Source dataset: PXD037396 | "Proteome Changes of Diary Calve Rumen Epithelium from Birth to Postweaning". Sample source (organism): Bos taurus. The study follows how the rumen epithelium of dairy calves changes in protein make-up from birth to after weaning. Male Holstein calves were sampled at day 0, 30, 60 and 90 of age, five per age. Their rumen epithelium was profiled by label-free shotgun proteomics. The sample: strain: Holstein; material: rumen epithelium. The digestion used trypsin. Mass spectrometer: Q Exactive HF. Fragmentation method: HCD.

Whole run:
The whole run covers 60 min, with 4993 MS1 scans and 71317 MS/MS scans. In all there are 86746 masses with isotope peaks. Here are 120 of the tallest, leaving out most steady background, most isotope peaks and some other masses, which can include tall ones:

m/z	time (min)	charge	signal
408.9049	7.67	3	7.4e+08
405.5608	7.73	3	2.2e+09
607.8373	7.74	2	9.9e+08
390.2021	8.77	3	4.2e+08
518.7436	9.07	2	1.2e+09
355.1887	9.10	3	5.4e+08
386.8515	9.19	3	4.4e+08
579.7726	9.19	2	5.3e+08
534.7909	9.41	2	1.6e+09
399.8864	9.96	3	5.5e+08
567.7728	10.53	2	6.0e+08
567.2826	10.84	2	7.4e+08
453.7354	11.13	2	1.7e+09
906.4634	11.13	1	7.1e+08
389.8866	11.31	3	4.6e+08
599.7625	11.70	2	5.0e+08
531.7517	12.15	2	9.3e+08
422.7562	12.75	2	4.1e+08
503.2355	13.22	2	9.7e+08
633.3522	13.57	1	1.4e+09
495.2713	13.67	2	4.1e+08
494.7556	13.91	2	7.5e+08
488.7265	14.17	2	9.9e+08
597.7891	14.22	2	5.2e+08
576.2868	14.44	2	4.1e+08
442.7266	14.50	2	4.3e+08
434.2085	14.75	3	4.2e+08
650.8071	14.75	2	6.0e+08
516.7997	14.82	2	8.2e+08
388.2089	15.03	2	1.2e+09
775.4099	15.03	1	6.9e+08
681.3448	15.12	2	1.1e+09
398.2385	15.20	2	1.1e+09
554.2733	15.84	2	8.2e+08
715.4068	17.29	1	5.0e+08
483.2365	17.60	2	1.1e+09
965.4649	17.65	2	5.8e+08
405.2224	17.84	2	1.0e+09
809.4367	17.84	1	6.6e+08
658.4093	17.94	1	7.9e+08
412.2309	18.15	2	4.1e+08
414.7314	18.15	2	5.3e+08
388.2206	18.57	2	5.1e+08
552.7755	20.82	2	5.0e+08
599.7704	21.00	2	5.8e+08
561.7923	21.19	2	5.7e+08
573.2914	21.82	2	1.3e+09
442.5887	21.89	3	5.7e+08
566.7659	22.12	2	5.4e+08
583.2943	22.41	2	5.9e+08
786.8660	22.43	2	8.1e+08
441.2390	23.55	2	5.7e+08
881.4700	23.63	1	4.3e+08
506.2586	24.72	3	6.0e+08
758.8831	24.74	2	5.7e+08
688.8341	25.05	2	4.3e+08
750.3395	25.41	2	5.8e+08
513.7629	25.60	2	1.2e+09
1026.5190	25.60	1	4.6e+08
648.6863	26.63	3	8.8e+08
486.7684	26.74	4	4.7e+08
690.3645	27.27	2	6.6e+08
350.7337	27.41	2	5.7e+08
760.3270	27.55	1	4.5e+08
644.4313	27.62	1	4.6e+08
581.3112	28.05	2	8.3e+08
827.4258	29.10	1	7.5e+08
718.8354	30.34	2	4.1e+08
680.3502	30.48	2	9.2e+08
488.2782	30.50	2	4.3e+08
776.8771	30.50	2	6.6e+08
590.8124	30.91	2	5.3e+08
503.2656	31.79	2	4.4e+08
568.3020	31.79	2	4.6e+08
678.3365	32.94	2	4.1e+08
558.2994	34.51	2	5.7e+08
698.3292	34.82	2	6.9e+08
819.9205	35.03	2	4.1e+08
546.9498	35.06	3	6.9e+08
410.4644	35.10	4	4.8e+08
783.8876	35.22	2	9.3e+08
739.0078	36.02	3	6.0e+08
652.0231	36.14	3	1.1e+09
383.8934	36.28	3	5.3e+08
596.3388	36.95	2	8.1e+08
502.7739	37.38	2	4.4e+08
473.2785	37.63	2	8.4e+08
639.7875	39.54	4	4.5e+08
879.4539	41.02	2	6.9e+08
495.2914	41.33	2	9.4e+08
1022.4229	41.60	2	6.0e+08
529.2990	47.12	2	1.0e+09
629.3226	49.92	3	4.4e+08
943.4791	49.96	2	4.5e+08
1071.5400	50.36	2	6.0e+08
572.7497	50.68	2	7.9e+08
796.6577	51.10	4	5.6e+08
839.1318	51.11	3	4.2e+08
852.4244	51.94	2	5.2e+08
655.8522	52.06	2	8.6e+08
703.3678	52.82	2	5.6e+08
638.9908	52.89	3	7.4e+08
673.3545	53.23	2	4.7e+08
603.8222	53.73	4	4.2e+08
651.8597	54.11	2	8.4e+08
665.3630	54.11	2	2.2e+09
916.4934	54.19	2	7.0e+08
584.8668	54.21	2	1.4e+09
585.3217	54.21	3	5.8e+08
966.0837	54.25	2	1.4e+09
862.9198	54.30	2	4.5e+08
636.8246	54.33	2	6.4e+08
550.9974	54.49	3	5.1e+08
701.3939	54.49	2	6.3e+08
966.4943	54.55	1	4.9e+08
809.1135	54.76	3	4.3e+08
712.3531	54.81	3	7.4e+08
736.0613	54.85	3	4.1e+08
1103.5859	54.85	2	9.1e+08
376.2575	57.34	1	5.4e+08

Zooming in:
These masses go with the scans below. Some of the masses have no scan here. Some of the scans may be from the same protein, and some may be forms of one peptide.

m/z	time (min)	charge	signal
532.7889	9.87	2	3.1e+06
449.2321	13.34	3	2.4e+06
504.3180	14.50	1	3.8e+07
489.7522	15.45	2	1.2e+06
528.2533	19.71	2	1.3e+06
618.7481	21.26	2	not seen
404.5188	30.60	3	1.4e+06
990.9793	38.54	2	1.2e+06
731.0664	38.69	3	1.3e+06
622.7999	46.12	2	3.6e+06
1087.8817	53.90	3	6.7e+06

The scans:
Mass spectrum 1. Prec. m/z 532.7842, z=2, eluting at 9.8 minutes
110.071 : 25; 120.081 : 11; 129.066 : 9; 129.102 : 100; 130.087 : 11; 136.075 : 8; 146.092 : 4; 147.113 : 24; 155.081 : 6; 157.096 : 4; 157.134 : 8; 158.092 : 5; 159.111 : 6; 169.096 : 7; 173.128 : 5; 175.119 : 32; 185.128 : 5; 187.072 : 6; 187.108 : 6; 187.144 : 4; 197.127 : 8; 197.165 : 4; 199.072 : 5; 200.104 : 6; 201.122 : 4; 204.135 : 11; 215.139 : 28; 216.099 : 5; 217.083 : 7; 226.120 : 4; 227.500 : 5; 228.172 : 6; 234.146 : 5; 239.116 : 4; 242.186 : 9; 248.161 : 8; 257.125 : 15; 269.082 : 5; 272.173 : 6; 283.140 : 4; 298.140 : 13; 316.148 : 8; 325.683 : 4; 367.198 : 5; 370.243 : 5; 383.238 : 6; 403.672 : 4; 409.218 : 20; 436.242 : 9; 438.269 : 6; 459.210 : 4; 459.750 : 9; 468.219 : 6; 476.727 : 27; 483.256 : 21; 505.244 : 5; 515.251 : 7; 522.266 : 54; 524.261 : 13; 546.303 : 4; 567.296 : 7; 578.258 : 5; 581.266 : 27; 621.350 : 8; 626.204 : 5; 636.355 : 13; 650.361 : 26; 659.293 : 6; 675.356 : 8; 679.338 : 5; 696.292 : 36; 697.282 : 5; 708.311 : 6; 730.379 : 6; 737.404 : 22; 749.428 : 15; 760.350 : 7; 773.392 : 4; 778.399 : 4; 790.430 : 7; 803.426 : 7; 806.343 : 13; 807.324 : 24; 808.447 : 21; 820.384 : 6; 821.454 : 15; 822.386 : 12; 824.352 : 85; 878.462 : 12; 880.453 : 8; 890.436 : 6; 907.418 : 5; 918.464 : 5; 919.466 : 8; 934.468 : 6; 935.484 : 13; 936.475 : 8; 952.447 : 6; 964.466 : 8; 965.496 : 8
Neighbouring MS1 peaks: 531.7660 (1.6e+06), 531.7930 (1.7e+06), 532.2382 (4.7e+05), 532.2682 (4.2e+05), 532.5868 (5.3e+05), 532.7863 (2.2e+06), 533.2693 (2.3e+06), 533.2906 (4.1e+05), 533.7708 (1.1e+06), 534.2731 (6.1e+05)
Ions assigned: y1-H2O = 129.102, y1 = 147.113, y7 = 737.404, y8 = 808.447, b3 = 257.125, prec-NH3++ = 524.261, y6 = 636.355, y1-NH3 = 130.087, y4 = 436.242, b2 = 129.066, y9-H2O++ = 459.750, y9-NH3 = 919.466, y2 = 248.161, y8-H2O = 790.430, b10 = 918.464, b3-H2O = 239.116
Matches:
- GAQATLSSTTK [95%]

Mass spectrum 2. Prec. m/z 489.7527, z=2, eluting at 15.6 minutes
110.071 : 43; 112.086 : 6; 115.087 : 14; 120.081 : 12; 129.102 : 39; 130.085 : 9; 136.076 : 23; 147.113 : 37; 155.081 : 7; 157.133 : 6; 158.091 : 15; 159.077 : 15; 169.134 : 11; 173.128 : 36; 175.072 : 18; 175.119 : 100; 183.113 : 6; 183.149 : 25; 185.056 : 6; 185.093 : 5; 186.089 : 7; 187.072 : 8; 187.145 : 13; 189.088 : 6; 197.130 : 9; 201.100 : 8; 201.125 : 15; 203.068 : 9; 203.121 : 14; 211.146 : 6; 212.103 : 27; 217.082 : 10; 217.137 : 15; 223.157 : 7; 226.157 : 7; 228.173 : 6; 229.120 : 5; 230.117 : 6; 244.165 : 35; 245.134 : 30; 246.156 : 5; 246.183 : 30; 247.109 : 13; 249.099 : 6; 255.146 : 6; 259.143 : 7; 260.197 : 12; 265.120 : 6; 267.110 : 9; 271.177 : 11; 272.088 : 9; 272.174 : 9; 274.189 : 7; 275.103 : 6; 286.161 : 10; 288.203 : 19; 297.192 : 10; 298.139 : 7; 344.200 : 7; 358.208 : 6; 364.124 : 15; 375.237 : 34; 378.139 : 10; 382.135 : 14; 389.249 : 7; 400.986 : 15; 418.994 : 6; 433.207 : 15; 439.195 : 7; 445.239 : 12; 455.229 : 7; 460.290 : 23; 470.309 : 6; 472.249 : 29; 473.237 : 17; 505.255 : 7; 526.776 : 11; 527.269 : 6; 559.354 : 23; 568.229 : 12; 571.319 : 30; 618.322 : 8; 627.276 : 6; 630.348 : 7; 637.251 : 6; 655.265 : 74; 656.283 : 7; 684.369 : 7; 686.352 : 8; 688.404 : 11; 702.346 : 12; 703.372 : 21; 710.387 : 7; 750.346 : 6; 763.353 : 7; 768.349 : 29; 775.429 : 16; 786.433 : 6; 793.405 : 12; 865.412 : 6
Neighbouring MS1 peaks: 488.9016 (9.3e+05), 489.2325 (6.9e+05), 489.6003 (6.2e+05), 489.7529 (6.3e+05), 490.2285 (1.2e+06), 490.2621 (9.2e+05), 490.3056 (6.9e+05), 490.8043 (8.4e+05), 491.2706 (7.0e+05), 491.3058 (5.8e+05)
Ions assigned: no ion series assigned
Matches: none found

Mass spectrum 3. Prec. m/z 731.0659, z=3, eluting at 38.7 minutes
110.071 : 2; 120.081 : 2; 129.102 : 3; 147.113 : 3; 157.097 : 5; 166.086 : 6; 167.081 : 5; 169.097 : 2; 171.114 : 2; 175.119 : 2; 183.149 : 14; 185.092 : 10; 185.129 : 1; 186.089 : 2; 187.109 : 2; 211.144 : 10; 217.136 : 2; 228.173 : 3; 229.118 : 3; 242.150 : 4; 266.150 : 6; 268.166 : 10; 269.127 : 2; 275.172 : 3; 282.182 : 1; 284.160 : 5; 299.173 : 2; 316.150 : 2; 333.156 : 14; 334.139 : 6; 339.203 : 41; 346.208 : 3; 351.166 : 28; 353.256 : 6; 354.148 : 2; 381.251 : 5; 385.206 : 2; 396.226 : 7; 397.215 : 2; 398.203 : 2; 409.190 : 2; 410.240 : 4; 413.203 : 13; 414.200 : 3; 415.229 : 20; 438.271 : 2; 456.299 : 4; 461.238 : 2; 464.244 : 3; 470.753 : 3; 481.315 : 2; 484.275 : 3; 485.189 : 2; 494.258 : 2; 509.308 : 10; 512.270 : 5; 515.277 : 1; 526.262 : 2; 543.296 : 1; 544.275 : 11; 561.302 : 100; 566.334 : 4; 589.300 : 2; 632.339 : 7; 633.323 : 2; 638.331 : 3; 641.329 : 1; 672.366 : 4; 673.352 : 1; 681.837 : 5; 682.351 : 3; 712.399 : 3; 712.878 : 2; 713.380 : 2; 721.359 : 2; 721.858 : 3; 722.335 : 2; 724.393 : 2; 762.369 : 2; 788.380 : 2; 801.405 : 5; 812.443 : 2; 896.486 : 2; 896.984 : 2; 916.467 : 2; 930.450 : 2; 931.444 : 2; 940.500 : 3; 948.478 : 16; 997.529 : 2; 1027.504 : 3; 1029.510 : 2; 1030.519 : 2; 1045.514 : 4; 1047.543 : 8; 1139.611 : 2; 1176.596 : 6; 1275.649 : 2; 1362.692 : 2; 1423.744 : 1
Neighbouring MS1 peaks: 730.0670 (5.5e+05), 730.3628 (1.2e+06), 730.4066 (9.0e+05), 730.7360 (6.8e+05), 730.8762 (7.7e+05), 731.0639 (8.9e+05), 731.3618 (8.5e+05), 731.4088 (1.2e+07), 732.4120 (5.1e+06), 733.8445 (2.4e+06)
Ions assigned: y12-H2O++ = 561.302, y14-H2O++ = 632.339, b3 = 242.150, y4 = 456.299, y16++ = 712.399, y20++ isotope = 896.984, y1 = 175.119, y20++ = 896.486, internal GPKD = 398.203, y12 = 1139.611, y10 = 997.529, y18++ = 812.443, b2 = 185.129, internal PLA = 282.182, y16 = 1423.744
Matches:
- LAGASPATVAAAAAAGSGPKDPLAR [90%]

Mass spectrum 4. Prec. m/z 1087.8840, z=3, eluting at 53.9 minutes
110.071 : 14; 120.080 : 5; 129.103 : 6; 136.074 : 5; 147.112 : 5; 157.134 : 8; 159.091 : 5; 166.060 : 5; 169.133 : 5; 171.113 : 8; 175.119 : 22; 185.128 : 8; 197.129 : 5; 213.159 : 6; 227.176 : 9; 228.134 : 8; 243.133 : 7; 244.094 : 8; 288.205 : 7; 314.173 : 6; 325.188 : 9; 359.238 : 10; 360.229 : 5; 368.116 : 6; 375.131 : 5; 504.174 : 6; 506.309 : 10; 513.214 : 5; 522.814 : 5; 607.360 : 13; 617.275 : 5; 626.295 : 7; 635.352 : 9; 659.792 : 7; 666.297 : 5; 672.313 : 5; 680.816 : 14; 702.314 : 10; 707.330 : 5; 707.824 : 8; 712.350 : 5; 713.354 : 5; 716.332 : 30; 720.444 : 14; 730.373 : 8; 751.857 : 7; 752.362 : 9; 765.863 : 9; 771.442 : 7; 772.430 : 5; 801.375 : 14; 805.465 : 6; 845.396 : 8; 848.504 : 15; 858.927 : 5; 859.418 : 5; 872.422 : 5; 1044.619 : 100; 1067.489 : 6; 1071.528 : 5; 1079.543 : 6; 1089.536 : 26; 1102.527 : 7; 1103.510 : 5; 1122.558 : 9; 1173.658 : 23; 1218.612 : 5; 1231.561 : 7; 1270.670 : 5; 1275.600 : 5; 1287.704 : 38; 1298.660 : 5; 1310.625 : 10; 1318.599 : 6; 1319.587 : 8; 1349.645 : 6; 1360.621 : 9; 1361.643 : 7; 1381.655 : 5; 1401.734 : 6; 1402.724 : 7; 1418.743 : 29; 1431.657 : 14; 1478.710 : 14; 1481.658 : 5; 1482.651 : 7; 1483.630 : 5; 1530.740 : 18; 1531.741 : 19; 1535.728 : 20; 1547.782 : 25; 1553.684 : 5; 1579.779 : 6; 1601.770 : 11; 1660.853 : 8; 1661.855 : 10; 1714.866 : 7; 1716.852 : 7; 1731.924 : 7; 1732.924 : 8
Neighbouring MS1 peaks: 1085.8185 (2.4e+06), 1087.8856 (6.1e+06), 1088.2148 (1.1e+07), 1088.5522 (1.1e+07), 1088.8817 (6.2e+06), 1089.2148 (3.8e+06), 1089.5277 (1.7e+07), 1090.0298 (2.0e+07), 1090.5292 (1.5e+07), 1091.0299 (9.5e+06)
Ions assigned: y9 = 1044.619, y11 = 1287.704, b13++ = 716.332, y12 = 1418.743, y13 = 1547.782, y10 = 1173.658, y1 = 175.119, b28-NH3++ = 1535.728, b14 isotope = 1531.741, b14 = 1530.740, y7 = 848.504, b27-H2O++ = 1478.710, b12++ = 680.816, b13 = 1431.657, y6 = 720.444, b15++ = 801.375, y5 = 607.360, b15 = 1601.770, y3 = 359.238, y14 isotope = 1661.855, y4 = 506.309, b14++ = 765.863, internal PVQ = 325.188, b12 = 1360.621, y11-H2O++ = 635.352, y14 = 1660.853, b13-NH3++ = 707.824, y15 isotope = 1732.924, b7 = 730.373, internal AI = 185.128, internal AV = 171.113, b8 = 845.396, internal NE = 244.094, internal AI-CO = 157.134, internal VQ = 228.134, b16 = 1714.866, internal IE = 243.133, b10 = 1102.527, y15 = 1731.924, b11 = 1231.561, y2 = 288.205, y12-NH3 = 1401.734, internal AIE = 314.173, internal EMNE = 504.174, b13-H2O++ = 707.330, y19-H2O++ = 1071.528, internal PV-CO = 169.133, internal EMN = 375.131, internal PV = 197.129, b7-NH3 = 713.354, y11-NH3 = 1270.670, immonium F = 120.080, y9++ = 522.814, b7-H2O = 712.350, b12-NH3++ = 672.313
Matches:
- LSQTSNVDKEEEAVAIEMNEPVQLTFALR [99%]

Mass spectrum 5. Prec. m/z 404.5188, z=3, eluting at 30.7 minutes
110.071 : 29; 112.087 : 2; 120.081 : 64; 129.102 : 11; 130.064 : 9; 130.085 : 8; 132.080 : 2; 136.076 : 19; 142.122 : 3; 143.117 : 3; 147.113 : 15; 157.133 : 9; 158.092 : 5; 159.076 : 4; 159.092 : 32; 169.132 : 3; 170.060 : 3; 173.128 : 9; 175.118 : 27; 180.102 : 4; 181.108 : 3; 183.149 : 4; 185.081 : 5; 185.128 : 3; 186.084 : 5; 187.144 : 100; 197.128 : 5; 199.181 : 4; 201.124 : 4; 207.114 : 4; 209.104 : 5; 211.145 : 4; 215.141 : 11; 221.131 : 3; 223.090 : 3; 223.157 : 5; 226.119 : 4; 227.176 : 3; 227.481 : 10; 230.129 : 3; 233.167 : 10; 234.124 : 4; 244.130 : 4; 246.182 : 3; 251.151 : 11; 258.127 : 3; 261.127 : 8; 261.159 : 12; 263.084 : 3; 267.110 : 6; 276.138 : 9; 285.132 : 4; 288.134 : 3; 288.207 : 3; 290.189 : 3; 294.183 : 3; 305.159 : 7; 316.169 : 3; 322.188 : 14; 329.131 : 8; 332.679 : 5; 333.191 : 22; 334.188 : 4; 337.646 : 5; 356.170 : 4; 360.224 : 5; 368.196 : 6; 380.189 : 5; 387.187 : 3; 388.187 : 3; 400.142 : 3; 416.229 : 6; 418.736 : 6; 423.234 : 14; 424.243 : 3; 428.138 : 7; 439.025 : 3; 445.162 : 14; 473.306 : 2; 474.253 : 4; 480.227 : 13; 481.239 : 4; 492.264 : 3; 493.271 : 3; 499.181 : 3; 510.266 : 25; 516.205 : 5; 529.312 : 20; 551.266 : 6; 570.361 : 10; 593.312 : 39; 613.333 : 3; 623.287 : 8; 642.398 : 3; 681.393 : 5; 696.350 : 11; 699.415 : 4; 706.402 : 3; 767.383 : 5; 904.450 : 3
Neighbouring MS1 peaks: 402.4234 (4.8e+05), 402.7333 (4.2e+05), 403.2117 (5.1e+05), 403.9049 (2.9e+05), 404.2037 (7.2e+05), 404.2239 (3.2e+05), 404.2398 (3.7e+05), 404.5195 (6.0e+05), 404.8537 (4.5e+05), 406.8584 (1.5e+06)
Ions assigned: immonium F = 120.081, immonium W = 159.092, immonium H = 110.071, y1 = 175.118, y4 = 510.266, b3 = 445.162, y2 = 322.188, y3 = 423.234, y5 = 696.350, y2-NH3 = 305.159, y6 = 767.383, b4 = 516.205, y1-NH3 = 158.092, internal FHA = 356.170, y4-H2O = 492.264, b3++ = 223.090, y7 = 904.450, immonium R-NH3 = 112.087
Matches:
- C(cam)FHAWSTFR [99%]

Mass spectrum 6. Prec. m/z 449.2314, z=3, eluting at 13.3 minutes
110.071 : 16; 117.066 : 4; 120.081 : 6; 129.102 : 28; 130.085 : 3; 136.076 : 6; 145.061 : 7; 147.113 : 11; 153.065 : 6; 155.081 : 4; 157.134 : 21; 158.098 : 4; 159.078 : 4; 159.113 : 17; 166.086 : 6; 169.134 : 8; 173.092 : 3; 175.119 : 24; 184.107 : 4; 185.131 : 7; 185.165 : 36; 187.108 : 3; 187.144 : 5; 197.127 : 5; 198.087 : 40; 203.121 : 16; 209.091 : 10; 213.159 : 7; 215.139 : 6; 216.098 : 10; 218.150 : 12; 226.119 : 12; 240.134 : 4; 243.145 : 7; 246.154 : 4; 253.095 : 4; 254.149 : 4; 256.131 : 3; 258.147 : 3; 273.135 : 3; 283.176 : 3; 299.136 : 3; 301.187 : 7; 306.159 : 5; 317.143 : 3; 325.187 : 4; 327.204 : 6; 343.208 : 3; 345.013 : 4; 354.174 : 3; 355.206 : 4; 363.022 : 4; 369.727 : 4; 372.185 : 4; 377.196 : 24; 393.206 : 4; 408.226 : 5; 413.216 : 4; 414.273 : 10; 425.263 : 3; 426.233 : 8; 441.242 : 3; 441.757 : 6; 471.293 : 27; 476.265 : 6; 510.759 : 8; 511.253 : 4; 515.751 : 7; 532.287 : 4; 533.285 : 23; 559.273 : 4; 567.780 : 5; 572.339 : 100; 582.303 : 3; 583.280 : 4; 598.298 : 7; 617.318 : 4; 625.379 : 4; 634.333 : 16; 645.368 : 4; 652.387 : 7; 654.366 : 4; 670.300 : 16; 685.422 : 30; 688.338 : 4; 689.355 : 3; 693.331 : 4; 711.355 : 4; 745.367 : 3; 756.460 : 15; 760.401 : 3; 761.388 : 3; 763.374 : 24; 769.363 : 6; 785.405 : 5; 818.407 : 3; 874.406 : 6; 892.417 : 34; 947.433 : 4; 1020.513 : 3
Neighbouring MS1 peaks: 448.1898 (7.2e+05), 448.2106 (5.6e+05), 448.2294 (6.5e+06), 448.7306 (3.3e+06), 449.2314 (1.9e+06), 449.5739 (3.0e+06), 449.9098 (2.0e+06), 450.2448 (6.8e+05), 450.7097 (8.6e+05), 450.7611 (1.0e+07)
Ions assigned: y1 = 175.119, b2 = 215.139, b7 = 785.405, a2 = 187.144, b2-H2O = 197.127, y7 = 947.433, y6 = 818.407, y5 = 689.355
Matches:
- LTALEEQEKER [90%]

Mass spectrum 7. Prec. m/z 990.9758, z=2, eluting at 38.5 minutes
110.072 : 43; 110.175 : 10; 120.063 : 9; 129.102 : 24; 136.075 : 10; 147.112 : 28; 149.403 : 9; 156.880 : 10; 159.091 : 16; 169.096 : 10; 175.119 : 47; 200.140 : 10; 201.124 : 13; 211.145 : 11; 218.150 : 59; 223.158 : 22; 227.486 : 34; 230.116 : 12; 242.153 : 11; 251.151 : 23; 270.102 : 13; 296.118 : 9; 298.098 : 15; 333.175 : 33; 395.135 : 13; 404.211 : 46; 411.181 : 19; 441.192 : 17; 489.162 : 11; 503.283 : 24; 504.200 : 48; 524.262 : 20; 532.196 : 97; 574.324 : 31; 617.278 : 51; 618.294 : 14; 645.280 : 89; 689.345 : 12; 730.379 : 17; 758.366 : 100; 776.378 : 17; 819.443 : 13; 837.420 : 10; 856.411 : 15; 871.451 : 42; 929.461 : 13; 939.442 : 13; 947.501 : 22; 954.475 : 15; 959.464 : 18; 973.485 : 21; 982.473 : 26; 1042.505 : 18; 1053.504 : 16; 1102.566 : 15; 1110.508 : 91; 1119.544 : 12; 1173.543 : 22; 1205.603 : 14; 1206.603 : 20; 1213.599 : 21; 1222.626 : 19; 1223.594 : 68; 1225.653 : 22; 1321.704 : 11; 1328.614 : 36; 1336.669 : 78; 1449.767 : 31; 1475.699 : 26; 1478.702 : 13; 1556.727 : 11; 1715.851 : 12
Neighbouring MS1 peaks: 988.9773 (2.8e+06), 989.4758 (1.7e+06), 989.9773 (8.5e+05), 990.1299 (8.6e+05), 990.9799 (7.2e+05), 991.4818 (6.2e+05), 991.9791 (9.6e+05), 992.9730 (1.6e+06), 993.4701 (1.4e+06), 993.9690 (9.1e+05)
Ions assigned: b6 = 758.366, b4 = 532.196, y11 = 1110.508, b5 = 645.280, y13 = 1336.669, y12 = 1223.594, y2 = 218.150, a4 = 504.200, y4 = 404.211, immonium H = 110.072, b7 = 871.451, y3 = 333.175, y14 = 1449.767, y6 = 574.324, y1 = 147.112, prec-NH3++ = 982.473, y1-H2O = 129.102, y5 = 503.283, internal HI = 251.151, internal C(cam)HIL = 524.262, y12-H2O isotope = 1206.603, internal C(cam)HI = 411.181, b9 = 1042.505, y8 = 776.378, y10 = 1053.504, internal C(cam)H = 298.098, y12-H2O = 1205.603, b13 = 1478.702, y2-NH3 = 201.124, b3 = 395.135, internal C(cam)H-CO = 270.102, y9 = 939.442, y7 = 689.345, y2-H2O = 200.140, immonium Y = 136.075
Matches:
- AYC(cam)HILLGNYSDAVADAK [99%]

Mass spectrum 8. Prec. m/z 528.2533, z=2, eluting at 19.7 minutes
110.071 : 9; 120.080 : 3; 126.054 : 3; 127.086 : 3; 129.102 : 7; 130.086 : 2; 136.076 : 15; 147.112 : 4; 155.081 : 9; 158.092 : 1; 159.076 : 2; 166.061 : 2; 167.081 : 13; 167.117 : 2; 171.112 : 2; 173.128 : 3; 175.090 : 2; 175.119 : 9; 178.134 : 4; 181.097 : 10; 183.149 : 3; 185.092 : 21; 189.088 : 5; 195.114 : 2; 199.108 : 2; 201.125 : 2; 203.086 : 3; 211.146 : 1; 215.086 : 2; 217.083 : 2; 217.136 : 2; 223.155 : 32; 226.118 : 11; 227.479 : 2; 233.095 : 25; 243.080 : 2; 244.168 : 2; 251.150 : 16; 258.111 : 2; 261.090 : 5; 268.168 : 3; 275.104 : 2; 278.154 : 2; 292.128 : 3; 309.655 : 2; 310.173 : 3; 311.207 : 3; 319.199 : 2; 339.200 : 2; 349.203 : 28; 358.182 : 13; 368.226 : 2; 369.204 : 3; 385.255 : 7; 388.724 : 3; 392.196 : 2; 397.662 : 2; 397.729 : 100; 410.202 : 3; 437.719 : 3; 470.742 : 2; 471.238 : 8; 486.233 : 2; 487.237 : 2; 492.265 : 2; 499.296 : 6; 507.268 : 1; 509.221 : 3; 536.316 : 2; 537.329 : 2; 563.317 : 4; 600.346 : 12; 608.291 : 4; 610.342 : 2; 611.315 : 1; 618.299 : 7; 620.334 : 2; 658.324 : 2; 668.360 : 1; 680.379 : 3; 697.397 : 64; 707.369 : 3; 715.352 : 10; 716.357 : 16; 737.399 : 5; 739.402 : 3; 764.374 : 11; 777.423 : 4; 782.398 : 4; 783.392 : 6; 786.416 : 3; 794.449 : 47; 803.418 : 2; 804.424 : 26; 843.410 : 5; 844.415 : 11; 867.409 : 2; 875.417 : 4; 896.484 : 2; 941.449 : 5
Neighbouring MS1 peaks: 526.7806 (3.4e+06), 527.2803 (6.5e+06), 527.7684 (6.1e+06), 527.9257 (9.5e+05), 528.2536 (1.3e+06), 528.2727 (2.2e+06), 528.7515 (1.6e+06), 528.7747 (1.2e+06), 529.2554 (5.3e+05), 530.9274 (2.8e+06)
Ions assigned: immonium Y = 136.076, y7 = 764.374, y1-H2O = 129.102, y1 = 147.112, y8-NH3 = 875.417, y5 = 608.291, y4 = 509.221, b2 = 292.128, y6 = 707.369, b2-NH3 = 275.104, y2 = 278.154, y1-NH3 = 130.086
Matches:
- YQGVVC(cam)AMK [90%]
Probably mixed in: IPGAPPASMGR (2+, m/z 527.28): y1 = 175.119, b2 = 211.146, b4 = 339.200, y6 = 618.299, y7 = 715.352, y9 = 843.410

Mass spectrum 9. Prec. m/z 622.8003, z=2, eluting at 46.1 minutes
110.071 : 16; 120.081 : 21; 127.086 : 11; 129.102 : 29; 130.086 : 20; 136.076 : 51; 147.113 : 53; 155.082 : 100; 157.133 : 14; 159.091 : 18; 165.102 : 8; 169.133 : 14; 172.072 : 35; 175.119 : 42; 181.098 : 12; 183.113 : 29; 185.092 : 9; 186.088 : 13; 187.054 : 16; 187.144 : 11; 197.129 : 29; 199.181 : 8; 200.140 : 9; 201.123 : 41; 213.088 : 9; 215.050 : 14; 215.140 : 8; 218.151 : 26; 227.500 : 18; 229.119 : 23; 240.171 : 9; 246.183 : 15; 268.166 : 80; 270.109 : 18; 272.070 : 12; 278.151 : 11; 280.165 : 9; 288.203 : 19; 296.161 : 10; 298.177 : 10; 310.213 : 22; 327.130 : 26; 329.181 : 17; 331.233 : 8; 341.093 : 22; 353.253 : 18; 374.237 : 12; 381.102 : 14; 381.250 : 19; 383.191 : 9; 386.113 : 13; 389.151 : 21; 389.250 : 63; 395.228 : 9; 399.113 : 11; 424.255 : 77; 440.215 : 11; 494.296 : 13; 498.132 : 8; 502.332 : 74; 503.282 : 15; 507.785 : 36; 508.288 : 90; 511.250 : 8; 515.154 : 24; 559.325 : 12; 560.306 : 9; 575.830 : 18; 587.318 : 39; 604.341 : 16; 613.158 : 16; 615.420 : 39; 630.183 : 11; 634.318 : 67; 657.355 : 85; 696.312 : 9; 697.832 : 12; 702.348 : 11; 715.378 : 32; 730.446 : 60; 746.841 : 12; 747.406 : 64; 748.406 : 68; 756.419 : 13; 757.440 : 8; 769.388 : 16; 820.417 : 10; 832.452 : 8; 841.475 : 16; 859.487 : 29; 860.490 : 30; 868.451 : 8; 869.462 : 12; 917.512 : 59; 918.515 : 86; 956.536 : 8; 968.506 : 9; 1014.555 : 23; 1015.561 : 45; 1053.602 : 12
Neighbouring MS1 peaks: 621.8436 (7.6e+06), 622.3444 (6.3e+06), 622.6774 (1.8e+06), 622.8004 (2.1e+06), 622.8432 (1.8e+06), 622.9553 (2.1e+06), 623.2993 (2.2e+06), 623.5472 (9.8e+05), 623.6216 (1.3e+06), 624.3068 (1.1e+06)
Ions assigned: y4 = 502.332, y3 = 389.250, y6 = 730.446, y1 = 175.119, y5 = 615.420, y7 isotope = 860.490, y7 = 859.487, b5 = 515.154, y2 = 288.203, y7-H2O = 841.475, b6-NH3 = 613.158, a2 = 187.054, b2 = 215.050, b4 = 386.113, b3 = 272.070, b6 = 630.183, b5-NH3 = 498.132
Matches:
- C(pyrocam)AGNEDIITLR [75%]
- something unlisted [25%]

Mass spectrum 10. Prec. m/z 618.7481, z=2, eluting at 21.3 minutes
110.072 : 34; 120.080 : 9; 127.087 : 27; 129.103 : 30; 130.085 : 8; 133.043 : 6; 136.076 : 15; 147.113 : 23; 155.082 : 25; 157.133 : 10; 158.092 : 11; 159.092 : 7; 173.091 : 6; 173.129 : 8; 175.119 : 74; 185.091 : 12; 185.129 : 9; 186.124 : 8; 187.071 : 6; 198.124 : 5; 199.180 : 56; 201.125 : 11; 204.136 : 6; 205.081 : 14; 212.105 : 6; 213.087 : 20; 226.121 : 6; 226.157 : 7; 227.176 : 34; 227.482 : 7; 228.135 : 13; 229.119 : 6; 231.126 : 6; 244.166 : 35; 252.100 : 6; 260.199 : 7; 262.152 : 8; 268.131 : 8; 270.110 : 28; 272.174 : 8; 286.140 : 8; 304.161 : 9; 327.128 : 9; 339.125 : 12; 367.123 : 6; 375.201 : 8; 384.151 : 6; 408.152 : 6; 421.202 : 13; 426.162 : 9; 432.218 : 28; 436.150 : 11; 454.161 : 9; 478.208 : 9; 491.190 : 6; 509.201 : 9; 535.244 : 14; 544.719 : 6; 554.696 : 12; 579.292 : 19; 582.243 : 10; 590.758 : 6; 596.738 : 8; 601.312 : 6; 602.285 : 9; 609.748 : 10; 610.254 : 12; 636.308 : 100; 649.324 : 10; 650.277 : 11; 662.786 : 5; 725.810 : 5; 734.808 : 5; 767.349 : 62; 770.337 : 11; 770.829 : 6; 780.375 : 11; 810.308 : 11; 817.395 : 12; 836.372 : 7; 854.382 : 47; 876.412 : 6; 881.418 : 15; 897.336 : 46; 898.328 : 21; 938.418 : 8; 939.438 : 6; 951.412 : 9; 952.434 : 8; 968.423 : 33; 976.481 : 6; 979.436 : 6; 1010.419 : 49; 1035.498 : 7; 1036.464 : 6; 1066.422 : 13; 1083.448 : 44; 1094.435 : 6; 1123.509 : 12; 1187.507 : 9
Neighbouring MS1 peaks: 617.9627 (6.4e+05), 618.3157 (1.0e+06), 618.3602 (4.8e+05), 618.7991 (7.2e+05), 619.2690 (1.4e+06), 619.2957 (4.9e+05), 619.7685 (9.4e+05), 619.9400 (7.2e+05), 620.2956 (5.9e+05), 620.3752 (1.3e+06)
Ions assigned: y6 = 636.308, y1 = 175.119, y7 = 767.349, y8 = 854.382, y4 = 432.218, y5 = 579.292, y10 = 1066.422, prec-H2O++ isotope = 610.254, y1-NH3 = 158.092, prec-H2O++ = 609.748, immonium F = 120.080, y2 = 304.161, y3 = 375.201, y8-H2O = 836.372
Matches:
- GP(ox)DN(-nh3)SMGFGAER [75%]
- something unlisted [25%]

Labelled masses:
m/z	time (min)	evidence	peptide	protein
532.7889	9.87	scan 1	GAQATLSSTTK	FLII
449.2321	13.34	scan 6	LTALEEQEKER	SPTBN2
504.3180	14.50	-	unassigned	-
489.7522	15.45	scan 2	unassigned	-
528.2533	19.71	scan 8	YQGVVC(cam)AMK	CSDE1
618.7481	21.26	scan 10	GP(ox)DN(-nh3)SMGFGAER (uncertain)	CSDE1, if the peptide is right
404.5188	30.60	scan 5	C(cam)FHAWSTFR	FLII
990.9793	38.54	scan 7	AYC(cam)HILLGNYSDAVADAK	SUGT1
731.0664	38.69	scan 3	LAGASPATVAAAAAAGSGPKDPLAR	FLII
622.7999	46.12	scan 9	C(pyrocam)AGNEDIITLR (uncertain)	PCNA, if the peptide is right
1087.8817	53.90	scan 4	LSQTSNVDKEEEAVAIEMNEPVQLTFALR	PCNA

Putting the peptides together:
- Scans 1, 3 and 5: 3 peptides of FLII actin remodeling protein (FLII, A0AAA9TV36). These scans cover residues 390-414, 649-659 and 1244-1252 of its 1256 residues.